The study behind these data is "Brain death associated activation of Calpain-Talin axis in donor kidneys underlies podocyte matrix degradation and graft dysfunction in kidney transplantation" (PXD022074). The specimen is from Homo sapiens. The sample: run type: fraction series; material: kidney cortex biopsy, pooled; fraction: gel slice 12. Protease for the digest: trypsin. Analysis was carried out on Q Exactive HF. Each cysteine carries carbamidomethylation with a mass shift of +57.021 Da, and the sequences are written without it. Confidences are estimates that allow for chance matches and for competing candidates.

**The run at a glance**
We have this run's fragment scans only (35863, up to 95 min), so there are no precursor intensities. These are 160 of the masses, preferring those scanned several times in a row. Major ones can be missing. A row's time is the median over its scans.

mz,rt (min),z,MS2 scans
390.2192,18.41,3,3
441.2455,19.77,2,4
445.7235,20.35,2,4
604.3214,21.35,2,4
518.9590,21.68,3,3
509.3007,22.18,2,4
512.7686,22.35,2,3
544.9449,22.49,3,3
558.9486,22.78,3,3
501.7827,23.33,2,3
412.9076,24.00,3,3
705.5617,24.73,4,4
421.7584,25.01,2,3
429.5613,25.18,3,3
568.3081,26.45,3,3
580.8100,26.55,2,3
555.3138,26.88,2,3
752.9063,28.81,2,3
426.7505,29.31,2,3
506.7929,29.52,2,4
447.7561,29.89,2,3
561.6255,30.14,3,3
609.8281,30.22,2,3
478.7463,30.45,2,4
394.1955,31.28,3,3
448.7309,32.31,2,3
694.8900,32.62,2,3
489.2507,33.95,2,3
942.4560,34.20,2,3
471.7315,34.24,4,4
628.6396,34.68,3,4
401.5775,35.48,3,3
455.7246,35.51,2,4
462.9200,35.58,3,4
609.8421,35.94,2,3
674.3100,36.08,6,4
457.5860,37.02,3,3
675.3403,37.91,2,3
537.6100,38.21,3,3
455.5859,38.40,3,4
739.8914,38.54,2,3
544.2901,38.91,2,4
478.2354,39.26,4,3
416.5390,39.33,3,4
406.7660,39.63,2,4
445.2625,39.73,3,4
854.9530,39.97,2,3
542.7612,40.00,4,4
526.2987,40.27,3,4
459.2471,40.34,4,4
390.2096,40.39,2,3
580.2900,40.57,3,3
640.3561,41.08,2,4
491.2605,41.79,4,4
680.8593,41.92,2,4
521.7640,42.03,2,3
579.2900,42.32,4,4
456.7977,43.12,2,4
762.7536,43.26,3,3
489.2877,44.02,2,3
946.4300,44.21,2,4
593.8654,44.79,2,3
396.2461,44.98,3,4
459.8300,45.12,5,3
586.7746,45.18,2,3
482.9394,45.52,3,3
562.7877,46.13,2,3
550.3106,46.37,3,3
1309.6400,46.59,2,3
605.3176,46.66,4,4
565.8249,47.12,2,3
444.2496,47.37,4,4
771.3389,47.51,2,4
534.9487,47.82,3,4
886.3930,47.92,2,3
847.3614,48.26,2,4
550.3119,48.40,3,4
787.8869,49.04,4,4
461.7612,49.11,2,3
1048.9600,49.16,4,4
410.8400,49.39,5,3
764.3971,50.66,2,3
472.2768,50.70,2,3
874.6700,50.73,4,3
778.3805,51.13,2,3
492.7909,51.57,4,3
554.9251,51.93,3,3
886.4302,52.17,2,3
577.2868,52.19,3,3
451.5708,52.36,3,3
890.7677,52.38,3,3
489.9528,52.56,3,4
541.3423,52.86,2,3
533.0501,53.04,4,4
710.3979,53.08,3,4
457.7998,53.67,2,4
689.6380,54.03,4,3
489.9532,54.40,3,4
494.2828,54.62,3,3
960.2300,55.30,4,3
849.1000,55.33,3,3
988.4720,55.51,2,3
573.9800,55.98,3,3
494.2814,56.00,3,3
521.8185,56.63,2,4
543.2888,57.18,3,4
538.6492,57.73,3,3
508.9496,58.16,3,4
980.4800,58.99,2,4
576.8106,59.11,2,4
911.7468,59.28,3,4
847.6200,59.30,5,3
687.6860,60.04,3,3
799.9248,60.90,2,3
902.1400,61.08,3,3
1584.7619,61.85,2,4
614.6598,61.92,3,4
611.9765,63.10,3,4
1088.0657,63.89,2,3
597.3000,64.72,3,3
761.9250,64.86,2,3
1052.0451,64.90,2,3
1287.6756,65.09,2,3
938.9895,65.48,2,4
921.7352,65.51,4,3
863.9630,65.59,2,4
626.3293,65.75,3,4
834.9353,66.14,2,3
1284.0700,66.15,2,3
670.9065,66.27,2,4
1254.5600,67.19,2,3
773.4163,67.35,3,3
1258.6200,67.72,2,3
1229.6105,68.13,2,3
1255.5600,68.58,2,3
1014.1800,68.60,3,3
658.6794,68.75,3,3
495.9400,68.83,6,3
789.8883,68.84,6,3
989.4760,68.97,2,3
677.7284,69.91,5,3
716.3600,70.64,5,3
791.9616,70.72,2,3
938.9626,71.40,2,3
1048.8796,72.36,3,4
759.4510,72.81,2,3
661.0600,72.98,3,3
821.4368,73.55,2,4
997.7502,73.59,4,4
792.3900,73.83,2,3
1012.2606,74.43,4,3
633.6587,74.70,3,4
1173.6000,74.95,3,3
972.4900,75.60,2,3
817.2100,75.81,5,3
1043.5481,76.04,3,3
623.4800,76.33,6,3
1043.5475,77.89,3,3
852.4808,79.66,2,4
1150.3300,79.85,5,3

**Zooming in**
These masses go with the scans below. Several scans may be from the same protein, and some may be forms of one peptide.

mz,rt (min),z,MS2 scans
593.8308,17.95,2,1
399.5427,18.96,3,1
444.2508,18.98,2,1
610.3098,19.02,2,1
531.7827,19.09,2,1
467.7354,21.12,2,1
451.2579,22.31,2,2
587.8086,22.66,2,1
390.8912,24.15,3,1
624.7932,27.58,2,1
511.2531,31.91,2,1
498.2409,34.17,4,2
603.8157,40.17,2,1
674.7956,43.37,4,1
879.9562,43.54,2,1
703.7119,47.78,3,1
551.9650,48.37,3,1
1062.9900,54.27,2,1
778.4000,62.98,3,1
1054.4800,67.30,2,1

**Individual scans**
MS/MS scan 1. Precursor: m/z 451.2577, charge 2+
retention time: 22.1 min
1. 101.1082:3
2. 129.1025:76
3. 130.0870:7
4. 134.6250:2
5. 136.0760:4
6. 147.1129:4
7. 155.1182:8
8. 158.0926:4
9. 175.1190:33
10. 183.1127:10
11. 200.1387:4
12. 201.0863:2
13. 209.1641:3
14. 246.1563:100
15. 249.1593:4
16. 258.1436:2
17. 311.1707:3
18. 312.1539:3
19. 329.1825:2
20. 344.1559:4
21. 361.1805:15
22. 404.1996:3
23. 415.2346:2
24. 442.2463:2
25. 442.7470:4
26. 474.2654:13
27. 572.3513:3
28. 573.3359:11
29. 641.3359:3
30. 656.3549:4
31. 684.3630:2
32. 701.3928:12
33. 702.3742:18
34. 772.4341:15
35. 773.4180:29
Assigned peaks: 101.11 a1, 158.09 y1-NH3, 175.12 y1, 183.11 b2-NH3, 200.14 b2, 201.09 internal-AE, 246.16 y2, 311.17 b3-H2O, 312.15 b3-NH3, 329.18 b3, 344.16 y3-NH3, 361.18 y3, 442.25 p-H2O^2, 442.75 p-NH3^2, 474.27 y4, 573.34 y5, 656.35 b6, 684.36 y6-H2O, 702.37 y6, 773.42 y7
Best match: KAEVIN(+0.98)AR (99%)

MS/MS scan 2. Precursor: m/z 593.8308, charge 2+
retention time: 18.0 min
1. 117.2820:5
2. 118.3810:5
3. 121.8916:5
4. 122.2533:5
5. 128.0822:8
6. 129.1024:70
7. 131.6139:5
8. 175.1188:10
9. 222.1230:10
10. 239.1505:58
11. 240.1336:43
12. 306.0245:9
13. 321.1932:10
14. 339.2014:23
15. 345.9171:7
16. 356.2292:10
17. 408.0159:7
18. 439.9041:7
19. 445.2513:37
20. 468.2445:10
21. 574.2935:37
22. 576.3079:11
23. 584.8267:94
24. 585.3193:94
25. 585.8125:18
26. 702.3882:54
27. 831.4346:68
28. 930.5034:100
Assigned peaks: 175.12 y1, 239.15 b2-H2O, 240.13 b2-NH3, 339.20 b3-NH3, 356.23 b3, 445.25 y4, 468.24 b4-NH3, 574.29 y5, 584.83 p-H2O^2, 585.32 p-NH3^2, 702.39 y6, 831.43 y7, 930.50 y8
Best match: QKVEKEAQAR (99%)

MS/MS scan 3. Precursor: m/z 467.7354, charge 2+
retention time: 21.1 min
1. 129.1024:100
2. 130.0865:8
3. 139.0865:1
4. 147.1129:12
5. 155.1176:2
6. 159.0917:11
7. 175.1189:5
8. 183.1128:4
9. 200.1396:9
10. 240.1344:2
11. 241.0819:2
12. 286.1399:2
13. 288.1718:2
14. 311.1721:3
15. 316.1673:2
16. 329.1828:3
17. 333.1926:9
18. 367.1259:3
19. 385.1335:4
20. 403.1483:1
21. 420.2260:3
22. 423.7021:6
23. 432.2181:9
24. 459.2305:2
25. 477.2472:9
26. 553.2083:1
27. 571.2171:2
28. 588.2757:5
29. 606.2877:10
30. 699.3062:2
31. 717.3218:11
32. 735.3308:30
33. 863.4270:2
Assigned peaks: 129.10 y1-H2O, 130.09 y1-NH3, 147.11 y1, 159.09 imm W, 183.11 b2-NH3, 200.14 b2, 311.17 b3-H2O, 316.17 y2-NH3, 329.18 b3, 333.19 y2, 403.15 internal-EEGS, 420.23 y3, 423.70 y7-NH3^2, 432.22 y7^2, 477.25 y4, 588.28 y5-H2O, 606.29 y5, 717.32 y6-H2O, 735.33 y6, 863.43 y7
Best match: AKEEGSWK (99%)

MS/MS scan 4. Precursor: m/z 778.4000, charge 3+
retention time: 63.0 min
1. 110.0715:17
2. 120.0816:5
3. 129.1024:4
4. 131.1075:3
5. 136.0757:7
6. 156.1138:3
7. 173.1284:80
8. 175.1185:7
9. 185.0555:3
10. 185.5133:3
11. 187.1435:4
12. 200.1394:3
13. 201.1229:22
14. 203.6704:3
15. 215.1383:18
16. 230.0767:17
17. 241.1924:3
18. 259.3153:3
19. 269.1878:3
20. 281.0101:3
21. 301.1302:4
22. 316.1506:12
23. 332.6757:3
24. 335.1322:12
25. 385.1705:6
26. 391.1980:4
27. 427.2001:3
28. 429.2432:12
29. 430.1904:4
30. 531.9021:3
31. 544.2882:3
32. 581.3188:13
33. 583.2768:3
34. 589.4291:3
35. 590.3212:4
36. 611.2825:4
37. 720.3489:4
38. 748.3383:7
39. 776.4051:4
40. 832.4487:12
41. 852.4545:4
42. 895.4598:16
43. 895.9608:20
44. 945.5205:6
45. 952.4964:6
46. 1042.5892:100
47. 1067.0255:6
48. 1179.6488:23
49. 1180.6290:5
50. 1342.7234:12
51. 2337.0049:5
Assigned peaks: 110.07 imm H, 136.08 imm Y, 173.13 a2, 175.12 y1, 201.12 b2, 230.08 internal-DN, 301.13 internal-YH, 316.15 b3, 429.24 y4-NH3, 430.19 b4, 581.32 y11-H2O^2, 583.28 b6-NH3, 590.32 y11^2, 832.45 y8, 895.96 y16^2, 945.52 y9, 952.50 y17^2, 1042.59 y10, 1067.03 y19^2, 1179.65 y11, 1342.72 y12
Best match: SLDNLGYN(+0.98)LYHPLGSELASIR (85%)

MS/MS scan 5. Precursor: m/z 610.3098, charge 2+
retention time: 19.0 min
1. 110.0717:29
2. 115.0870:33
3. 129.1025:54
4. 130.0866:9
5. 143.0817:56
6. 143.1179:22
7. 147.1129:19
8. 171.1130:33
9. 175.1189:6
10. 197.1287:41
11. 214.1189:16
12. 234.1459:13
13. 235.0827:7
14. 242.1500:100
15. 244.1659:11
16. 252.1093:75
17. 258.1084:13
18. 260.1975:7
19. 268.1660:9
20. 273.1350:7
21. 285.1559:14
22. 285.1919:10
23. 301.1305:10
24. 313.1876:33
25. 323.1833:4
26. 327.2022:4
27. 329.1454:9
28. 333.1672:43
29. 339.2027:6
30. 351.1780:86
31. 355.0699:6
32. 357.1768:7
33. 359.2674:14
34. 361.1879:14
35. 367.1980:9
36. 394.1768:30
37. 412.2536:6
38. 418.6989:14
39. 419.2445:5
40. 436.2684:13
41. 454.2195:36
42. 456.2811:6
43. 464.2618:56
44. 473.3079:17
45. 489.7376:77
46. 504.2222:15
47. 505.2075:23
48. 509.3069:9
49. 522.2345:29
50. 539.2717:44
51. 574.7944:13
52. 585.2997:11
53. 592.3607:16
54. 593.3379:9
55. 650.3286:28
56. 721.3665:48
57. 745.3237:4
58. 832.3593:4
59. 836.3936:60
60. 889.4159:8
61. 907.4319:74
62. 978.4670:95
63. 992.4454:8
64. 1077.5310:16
Assigned peaks: 115.09 a2, 129.10 y1-H2O, 130.09 y1-NH3, 143.08 b2, 143.12 internal-AV-CO, 147.11 y1, 171.11 internal-AV, 234.15 y2, 242.15 b3, 258.11 internal-AAD, 285.19 a4, 313.19 b4, 329.15 internal-AADA, 357.18 internal-VAAD, 361.19 y6^2, 394.18 y3, 418.70 y7^2, 454.22 y8^2, 489.74 y9^2, 504.22 y4-H2O, 505.21 y4-NH3, 522.23 y4, 539.27 y10^2, 574.79 y11^2, 650.33 y5, 721.37 y6, 836.39 y7, 889.42 y8-H2O, 907.43 y8, 978.47 y9, 1077.53 y10
Best match: AAVAADAKQCSK (99%)

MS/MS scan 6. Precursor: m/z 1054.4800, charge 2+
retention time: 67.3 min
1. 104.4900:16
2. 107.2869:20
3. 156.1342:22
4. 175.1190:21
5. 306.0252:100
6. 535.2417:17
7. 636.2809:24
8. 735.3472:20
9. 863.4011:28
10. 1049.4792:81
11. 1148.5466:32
Assigned peaks: 175.12 y1, 636.28 y5, 735.35 y6, 863.40 y7, 1049.48 y8, 1148.55 y9
Best match: (-17.03)-QIANSQDGYVWQVTDMNR (90%)

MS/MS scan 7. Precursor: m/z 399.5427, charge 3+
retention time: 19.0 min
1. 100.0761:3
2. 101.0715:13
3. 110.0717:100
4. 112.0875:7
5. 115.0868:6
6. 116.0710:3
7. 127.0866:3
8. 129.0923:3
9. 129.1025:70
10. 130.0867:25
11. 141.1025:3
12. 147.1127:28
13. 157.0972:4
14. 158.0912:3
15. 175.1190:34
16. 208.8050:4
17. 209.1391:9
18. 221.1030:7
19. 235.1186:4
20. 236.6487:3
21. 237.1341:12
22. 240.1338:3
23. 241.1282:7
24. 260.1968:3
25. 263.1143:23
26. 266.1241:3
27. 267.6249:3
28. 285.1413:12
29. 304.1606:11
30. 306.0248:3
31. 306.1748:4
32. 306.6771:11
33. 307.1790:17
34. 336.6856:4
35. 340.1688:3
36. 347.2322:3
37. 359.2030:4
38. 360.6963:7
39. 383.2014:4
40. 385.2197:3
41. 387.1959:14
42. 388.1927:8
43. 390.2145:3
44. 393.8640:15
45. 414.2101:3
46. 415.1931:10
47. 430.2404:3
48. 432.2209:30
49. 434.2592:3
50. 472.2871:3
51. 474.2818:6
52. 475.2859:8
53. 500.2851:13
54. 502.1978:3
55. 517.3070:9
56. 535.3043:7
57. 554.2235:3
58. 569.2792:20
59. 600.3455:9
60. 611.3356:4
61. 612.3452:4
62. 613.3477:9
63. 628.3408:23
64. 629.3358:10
Assigned peaks: 101.07 imm Q, 110.07 imm H, 112.09 imm R-NH3, 158.09 y1-NH3, 175.12 y1, 241.13 b2-NH3, 266.12 internal-QH, 285.14 y4^2, 304.16 y2, 340.17 y5-H2O^2, 359.20 a3, 383.20 b6^2, 387.20 b3, 393.86 p-NH3^3, 414.21 y3-H2O, 415.19 y3-NH3, 432.22 y3, 472.29 a4, 500.29 b4, 569.28 y4, 600.35 a5, 628.34 b5
Best match: TRELQHQER (99%)

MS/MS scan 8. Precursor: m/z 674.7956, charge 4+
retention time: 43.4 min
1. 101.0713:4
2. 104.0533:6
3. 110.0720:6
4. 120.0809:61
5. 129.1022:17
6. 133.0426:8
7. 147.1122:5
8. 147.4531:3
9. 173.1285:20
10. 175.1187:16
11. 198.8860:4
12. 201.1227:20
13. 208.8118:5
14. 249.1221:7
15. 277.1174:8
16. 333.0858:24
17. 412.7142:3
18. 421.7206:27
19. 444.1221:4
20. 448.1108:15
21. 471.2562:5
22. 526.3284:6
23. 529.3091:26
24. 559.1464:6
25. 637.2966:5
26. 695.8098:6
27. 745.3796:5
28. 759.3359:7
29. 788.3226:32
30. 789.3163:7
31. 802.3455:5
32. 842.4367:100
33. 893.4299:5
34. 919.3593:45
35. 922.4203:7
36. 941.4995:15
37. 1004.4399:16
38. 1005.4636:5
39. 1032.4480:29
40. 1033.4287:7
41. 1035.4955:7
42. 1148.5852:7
Assigned peaks: 101.07 imm Q, 104.05 imm M, 120.08 imm F, 133.04 imm C(cam), 175.12 y1, 249.12 internal-FE-CO, 277.12 internal-FE, 333.09 internal-DCG, 412.71 y7-H2O^2, 421.72 y7^2, 448.11 internal-DCGD, 471.26 y8^2, 529.31 y4, 637.30 y11^2, 745.38 y6, 759.34 y13^2, 788.32 b7, 842.44 y7, 919.36 b8, 941.50 y8, 1004.44 a9, 1032.45 b9
Best match: DSAQRDDMIFEDCGDVPSEPKER (90%)

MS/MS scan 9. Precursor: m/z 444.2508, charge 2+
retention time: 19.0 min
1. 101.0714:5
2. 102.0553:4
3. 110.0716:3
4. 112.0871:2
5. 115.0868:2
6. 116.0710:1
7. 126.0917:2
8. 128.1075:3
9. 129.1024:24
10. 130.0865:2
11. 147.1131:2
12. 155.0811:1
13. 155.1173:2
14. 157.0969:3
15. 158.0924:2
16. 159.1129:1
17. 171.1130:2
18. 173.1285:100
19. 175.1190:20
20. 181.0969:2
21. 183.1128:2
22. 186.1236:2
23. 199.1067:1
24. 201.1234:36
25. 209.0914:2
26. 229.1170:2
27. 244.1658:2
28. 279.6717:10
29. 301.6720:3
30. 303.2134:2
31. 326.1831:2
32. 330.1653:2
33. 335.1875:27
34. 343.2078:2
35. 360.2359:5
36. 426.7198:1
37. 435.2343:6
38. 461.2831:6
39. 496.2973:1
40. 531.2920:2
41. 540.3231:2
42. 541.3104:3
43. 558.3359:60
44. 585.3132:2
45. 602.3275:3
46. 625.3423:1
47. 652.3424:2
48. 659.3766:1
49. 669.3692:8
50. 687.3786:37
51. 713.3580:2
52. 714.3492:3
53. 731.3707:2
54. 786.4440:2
Assigned peaks: 102.06 imm E, 112.09 imm R-NH3, 158.09 y1-NH3, 171.11 internal-PT-CO, 173.13 a2, 175.12 y1, 181.10 internal-PT-H2O, 183.11 b2-H2O, 186.12 internal-GK, 199.11 internal-PT, 201.12 b2, 229.12 internal-VE, 279.67 y5^2, 303.21 y2, 330.17 b3, 335.19 y6-H2O^2, 343.21 y3-NH3, 360.24 y3, 461.28 y4, 540.32 y5-H2O, 541.31 y5-NH3, 558.34 y5, 669.37 y6-H2O, 687.38 y6, 786.44 y7
Best match: TVEPTGKR (99%)

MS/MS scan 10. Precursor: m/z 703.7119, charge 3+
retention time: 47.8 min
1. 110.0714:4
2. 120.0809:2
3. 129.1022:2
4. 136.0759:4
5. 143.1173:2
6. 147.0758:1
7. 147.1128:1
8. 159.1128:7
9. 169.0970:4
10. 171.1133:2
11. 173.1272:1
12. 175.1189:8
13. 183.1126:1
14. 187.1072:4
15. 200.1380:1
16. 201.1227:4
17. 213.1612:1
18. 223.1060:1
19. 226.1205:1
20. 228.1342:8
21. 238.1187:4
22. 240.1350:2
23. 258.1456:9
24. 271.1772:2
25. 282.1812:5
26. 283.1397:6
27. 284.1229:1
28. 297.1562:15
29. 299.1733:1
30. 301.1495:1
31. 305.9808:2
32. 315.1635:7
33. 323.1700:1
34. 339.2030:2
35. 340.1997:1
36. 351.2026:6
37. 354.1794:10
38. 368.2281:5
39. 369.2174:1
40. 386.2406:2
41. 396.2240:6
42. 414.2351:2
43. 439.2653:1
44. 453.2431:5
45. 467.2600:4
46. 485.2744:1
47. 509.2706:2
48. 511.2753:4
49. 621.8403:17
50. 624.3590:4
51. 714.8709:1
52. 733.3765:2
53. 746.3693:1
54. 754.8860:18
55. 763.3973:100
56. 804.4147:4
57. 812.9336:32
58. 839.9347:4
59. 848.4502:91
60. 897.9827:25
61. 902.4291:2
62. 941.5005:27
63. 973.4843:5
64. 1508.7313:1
Assigned peaks: 110.07 imm H, 136.08 imm Y, 143.12 internal-GL-CO, 159.11 internal-SV-CO, 169.10 internal-SV-H2O, 171.11 internal-GL, 173.13 internal-LS-CO, 175.12 y1, 183.11 internal-LS-H2O, 187.11 internal-SV, 200.14 a3, 201.12 internal-LS, 228.13 b3, 240.14 internal-GLS-H2O, 258.15 internal-GLS, 284.12 internal-PGE, 297.16 b4-H2O, 315.16 b4, 386.24 a5, 396.22 b5-H2O, 414.24 b5, 467.26 b6-H2O, 485.27 b6, 511.28 y4, 621.84 y10^2, 624.36 y5, 714.87 y12^2, 754.89 y13-NH3^2, 763.40 y13^2, 804.41 y14-NH3^2, 812.93 y14^2, 839.93 y15-NH3^2, 848.45 y15^2, 897.98 y16^2, 941.50 y17^2, 973.48 y8
Best match: GGLSVAVPGEIRGYELAHQR (99%)

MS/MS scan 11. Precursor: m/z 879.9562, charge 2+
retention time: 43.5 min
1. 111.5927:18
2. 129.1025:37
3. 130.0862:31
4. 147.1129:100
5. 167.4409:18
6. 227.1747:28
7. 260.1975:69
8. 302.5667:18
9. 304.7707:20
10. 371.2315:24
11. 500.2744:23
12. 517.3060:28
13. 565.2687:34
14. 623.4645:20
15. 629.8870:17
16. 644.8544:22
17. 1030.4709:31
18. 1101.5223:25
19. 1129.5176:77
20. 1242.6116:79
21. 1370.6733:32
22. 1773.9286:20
Assigned peaks: 129.10 y1-H2O, 130.09 y1-NH3, 147.11 y1, 227.17 b2, 260.20 y2, 371.23 y3-H2O, 500.27 y4-NH3, 517.31 y4, 565.27 b10^2, 1030.47 b9, 1129.52 b10, 1242.61 b11, 1370.67 b12
Best match: LIEDGRGCEVIQEIK (99%)

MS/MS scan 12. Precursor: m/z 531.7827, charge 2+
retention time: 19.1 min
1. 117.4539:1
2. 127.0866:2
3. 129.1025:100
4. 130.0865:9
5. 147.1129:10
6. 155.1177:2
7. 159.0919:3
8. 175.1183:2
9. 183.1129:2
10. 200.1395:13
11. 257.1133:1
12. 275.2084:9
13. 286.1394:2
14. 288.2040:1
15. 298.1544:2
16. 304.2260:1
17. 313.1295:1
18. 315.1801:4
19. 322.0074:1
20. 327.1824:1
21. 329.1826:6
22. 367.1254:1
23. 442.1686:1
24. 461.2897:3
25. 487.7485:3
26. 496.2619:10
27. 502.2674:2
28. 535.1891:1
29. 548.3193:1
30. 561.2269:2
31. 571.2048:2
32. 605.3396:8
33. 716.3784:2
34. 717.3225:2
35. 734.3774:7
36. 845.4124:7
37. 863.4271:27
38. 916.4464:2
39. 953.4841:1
Compared with scan 3, the neutral mass is about 128.09 Da heavier. Shared peaks include that scan's b2, b3 and y1. Moved by the same mass: scan 3's y2 to 461.29 (y3 here), y3 to 548.32 (y4 here), y4 to 605.34 (y5 here), y5 to 734.38 (y6 here), y6 to 863.43 (y7 here).
Assigned peaks: 129.10 y1-H2O, 130.09 y1-NH3, 147.11 y1, 159.09 imm W, 183.11 b2-NH3, 200.14 b2, 275.21 y2, 315.18 internal-WK, 329.18 b3, 461.29 y3, 487.75 y8-NH3^2, 496.26 y8^2, 548.32 y4, 605.34 y5, 716.38 y6-H2O, 734.38 y6, 845.41 y7-H2O, 863.43 y7, 916.45 b8
Best match: AKEEGSWKK (99%)

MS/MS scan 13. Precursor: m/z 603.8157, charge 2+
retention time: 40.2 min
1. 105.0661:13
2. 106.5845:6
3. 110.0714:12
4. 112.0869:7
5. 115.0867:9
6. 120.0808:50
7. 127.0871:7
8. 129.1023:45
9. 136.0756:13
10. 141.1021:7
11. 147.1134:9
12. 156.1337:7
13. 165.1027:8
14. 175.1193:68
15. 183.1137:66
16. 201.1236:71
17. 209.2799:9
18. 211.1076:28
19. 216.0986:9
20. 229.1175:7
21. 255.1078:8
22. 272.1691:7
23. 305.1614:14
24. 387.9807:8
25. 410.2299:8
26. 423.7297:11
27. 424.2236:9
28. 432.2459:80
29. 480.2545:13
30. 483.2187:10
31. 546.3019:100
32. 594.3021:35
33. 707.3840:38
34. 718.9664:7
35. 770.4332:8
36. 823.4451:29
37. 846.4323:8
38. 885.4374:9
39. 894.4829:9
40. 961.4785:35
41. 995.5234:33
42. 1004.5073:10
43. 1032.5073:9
Assigned peaks: 112.09 imm R-NH3, 120.08 imm F, 175.12 y1, 201.12 a2, 211.11 b2-H2O, 229.12 b2, 305.16 y2-NH3, 423.73 y7-NH3^2, 432.25 y7^2, 480.25 y4, 483.22 b4-NH3, 546.30 y9^2, 594.30 y5, 707.38 y6, 885.44 b8, 961.48 y8-NH3, 1032.51 b9
Best match: DLDRINASFR (99%)

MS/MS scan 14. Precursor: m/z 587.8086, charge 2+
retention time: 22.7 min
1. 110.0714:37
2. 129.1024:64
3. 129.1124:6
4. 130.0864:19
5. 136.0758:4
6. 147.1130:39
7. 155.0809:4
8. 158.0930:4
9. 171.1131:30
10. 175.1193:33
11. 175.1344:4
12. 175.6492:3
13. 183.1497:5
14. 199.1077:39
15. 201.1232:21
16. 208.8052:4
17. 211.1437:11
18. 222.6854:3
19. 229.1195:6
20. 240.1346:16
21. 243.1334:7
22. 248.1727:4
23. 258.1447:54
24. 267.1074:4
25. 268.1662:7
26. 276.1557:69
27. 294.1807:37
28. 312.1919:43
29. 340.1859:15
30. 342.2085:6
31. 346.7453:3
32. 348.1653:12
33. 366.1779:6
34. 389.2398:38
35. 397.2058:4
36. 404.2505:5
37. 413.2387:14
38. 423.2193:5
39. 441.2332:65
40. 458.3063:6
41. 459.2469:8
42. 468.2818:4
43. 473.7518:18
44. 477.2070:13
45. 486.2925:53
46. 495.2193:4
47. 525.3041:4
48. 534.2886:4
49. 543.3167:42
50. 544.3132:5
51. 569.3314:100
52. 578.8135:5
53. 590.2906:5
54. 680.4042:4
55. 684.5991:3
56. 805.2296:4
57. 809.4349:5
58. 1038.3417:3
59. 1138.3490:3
Assigned peaks: 110.07 imm H, 129.10 y1-H2O, 130.09 y1-NH3, 136.08 imm Y, 147.11 y1, 201.12 a2, 229.12 b2, 258.14 y2-H2O, 276.16 y2, 348.17 b3-H2O, 366.18 b3, 404.25 y3, 441.23 b7-H2O^2, 473.75 y7^2, 477.21 b4-H2O, 495.22 b4, 534.29 internal-ELYK, 590.29 b5-H2O, 680.40 y5, 809.43 y6
Best match: EVHELYKEK (99%)

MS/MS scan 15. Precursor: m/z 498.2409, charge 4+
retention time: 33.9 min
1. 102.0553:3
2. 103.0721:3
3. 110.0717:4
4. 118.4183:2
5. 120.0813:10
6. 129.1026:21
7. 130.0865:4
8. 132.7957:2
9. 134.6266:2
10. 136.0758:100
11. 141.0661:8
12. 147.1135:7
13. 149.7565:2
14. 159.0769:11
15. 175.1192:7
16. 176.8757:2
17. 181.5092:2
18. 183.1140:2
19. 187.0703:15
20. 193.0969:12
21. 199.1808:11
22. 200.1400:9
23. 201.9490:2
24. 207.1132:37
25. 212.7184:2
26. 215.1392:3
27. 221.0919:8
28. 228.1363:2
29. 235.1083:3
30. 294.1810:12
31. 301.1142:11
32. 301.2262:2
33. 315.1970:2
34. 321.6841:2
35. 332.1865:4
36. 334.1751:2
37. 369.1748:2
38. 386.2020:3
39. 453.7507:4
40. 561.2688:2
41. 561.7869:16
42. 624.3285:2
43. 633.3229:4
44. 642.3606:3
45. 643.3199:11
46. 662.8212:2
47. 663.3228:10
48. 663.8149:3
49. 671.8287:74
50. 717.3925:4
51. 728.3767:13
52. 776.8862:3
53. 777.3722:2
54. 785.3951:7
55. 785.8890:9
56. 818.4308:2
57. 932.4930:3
Assigned peaks: 102.06 imm E, 120.08 imm F, 136.08 imm Y, 159.08 internal-GE-CO, 175.12 y1, 187.07 internal-GE, 193.10 internal-YG-CO, 200.14 internal-NI-CO, 207.11 a2, 221.09 internal-YG, 228.14 internal-NI, 235.11 b2, 301.11 internal-GEN, 332.19 y5^2, 334.18 internal-IGY, 453.75 y7^2, 561.79 y9^2, 643.32 y10^2, 662.82 y11-H2O^2, 663.32 y11-NH3^2, 671.83 y11^2, 728.38 y12^2, 776.89 y13-NH3^2, 785.40 y13^2
Best match: AYGENIGYSEKDRFQGR (99%)

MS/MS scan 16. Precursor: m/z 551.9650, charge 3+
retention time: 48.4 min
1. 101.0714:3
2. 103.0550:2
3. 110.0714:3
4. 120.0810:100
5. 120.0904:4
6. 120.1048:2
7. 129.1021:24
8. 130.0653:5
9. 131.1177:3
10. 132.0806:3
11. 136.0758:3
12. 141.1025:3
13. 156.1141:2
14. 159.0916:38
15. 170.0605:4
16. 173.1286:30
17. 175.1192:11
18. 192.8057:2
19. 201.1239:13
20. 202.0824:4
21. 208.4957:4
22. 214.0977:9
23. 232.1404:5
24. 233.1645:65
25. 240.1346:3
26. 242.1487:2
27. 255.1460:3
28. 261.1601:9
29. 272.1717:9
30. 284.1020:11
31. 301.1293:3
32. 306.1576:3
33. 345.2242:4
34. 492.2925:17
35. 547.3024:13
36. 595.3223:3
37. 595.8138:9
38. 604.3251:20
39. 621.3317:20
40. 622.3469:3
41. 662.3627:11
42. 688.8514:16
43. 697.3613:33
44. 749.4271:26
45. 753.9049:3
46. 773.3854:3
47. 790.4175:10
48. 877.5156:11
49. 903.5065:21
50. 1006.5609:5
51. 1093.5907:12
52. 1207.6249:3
Assigned peaks: 120.08 imm F, 159.09 imm W, 175.12 y1, 202.08 internal-NS, 232.14 y2, 233.16 a2, 261.16 b2, 301.13 internal-WN, 345.22 y3, 492.29 y4, 547.30 y9^2, 595.32 y10-H2O^2, 595.81 y10-NH3^2, 604.33 y10^2, 621.33 y5, 688.85 y11-NH3^2, 697.36 y11^2, 749.43 y6, 753.90 y12^2, 877.52 y7, 1006.56 y8, 1093.59 y9, 1207.62 y10
Best match: FIWNSEKKEFLGR (99%)

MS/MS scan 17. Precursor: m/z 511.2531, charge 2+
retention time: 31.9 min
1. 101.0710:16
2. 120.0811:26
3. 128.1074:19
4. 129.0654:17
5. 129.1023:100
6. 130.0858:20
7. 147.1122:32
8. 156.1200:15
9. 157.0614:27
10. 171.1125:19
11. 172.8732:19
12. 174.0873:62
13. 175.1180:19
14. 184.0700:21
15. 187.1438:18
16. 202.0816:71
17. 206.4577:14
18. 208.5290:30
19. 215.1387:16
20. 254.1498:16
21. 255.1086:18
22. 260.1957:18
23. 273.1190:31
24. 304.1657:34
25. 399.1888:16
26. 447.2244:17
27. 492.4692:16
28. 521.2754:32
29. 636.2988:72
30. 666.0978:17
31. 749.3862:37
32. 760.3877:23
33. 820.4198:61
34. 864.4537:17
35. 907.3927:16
Assigned peaks: 129.10 y1-H2O, 130.09 y1-NH3, 147.11 y1, 174.09 a2, 184.07 b2-H2O, 202.08 b2, 255.11 b3-H2O, 260.20 y2, 273.12 b3, 521.28 y4, 636.30 y5, 749.39 y6, 820.42 y7
Best match: NSALDTCIK (99%)

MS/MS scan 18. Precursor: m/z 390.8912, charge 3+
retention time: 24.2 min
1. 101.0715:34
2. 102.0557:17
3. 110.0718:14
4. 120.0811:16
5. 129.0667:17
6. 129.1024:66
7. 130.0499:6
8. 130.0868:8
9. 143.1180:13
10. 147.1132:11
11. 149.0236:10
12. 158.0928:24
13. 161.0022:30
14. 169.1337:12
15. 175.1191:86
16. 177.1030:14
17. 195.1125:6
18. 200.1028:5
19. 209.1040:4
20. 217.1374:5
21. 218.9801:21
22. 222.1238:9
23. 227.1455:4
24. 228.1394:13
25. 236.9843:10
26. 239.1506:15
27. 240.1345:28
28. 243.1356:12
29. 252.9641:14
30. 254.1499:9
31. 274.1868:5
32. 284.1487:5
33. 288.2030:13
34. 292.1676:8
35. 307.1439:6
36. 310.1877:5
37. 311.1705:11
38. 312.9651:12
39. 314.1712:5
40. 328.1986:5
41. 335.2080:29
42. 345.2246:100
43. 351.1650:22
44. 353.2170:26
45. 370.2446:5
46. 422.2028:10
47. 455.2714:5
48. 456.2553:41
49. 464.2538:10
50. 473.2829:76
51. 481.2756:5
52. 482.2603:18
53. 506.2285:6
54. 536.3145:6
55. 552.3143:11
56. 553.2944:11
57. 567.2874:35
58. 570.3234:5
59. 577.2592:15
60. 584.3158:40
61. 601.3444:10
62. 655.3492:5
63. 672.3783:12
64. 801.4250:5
Assigned peaks: 101.07 a1, 102.06 imm E, 120.08 b2-H2O^2, 158.09 y1-NH3, 175.12 y1, 200.10 internal-AQ, 239.15 b2-H2O, 240.13 b2-NH3, 243.14 internal-LE, 288.20 y2, 314.17 internal-LEA, 328.20 y3-NH3, 345.22 y3, 353.22 b3-NH3, 370.24 b3, 455.27 y4-H2O, 456.26 y4-NH3, 473.28 y4, 481.28 b4-H2O, 482.26 b4-NH3, 552.31 b5-H2O, 553.29 b5-NH3, 570.32 b5, 584.32 y5-NH3, 601.34 y5, 655.35 y6-NH3, 672.38 y6, 801.43 y7
Best match: QKLEAQQGLR (99%)

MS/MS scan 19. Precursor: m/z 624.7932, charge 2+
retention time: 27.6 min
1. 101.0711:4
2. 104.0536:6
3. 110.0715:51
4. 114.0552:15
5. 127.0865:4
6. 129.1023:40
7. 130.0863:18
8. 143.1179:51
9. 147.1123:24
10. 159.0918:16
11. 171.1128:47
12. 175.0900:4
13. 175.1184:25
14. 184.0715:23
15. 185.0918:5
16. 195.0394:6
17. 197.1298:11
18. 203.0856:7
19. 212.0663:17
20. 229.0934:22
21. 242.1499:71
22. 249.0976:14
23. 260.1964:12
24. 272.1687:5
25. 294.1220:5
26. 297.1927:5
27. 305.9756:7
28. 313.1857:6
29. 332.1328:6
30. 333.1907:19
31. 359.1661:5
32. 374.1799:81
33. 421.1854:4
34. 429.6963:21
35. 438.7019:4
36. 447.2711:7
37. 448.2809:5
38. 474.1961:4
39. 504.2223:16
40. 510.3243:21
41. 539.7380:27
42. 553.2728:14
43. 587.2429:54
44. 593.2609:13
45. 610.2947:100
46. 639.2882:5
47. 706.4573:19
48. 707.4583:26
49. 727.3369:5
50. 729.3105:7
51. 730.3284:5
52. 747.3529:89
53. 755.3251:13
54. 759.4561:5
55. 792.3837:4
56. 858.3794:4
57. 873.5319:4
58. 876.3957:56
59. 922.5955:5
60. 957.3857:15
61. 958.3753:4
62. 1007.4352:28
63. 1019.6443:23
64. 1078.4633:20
Assigned peaks: 104.05 imm M, 110.07 imm H, 143.12 a2, 171.11 b2, 175.09 internal-AM-CO, 175.12 y1, 203.09 internal-AM, 242.15 b3, 374.18 y7^2, 429.70 y8-H2O^2, 438.70 y8^2, 504.22 y9^2, 539.74 y10^2, 553.27 y5, 610.29 y6, 639.29 b6, 730.33 y7-NH3, 747.35 y7, 858.38 y8-H2O, 876.40 y8, 1007.44 y9, 1078.46 y10
Best match: GLAMEHGGSYAR (99%)

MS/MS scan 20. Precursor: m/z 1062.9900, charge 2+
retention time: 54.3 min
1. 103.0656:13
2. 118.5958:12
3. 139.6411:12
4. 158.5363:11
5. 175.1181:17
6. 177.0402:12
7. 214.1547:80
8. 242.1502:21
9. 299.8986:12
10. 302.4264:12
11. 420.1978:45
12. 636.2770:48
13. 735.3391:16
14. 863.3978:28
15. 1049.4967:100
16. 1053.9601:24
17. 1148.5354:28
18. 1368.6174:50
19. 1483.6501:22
Against scan 6, the neutral mass is about 17.02 Da heavier. The peaks in common include scan 6's y1, y5, y6, y7, y8 and y9.
Assigned peaks: 175.12 y1, 214.15 a2, 242.15 b2, 420.20 y3, 636.28 y5, 735.34 y6, 863.40 y7, 1049.50 y8, 1053.96 p-H2O^2, 1148.54 y9, 1368.62 y11, 1483.65 y12
Best match: QIANSQDGYVWQVTDMNR (99%)

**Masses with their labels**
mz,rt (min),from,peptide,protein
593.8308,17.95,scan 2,QKVEKEAQAR,PLVAP
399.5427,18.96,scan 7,TRELQHQER,PLVAP
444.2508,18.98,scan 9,TVEPTGKR,RO60
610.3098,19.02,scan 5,AAVAADAKQCSK,GGT1
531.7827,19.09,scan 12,AKEEGSWKK,ATP1B1
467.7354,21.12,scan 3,AKEEGSWK,ATP1B1
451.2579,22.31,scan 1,KAEVIN(+0.98)AR,GGT1 (or a close relative)
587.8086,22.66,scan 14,EVHELYKEK,RO60
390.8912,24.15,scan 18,QKLEAQQGLR,PLVAP
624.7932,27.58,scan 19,GLAMEHGGSYAR,PLVAP
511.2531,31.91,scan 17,NSALDTCIK,PLVAP
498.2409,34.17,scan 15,AYGENIGYSEKDRFQGR,ATP1B1
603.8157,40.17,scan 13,DLDRINASFR,PLVAP
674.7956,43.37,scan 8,DSAQRDDMIFEDCGDVPSEPKER,ATP1B1
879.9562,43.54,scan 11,LIEDGRGCEVIQEIK,RO60
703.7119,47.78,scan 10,GGLSVAVPGEIRGYELAHQR,GGT1 (or a close relative)
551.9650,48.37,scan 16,FIWNSEKKEFLGR,ATP1B1
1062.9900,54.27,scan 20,QIANSQDGYVWQVTDMNR,RO60
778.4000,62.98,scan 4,SLDNLGYN(+0.98)LYHPLGSELASIR,PLVAP
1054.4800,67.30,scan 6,(-17.03)-QIANSQDGYVWQVTDMNR,RO60

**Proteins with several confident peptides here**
- Scans 1, 5 and 10: 3 peptides of Glutathione hydrolase 1 proenzyme (GGT1, P19440). These scans cover residues 41-52, 100-107 and 128-147 of its 569 residues. 2 of the peptides could also come from a close relative.
- Scans 2, 4, 7, 13, 17, 18 and 19: 7 peptides of Plasmalemma vesicle-associated protein (PLVAP, Q9BX97). These scans cover residues 2-13, 108-117, 203-211, 249-269, 307-316, 323-332 and 383-391 of its 442 residues.
- Scans 3, 8, 12, 15 and 16: 5 peptides of Sodium/potassium-transporting ATPase subunit beta-1 (ATP1B1, P05026). These scans cover residues 6-27, 114-136 and 278-294 of its 303 residues.
- Scans 6, 9, 11, 14 and 20: 4 peptides of RNA-binding protein RO60 (RO60, P10155). These scans cover residues 15-32, 64-78, 208-216 and 363-370 of its 538 residues.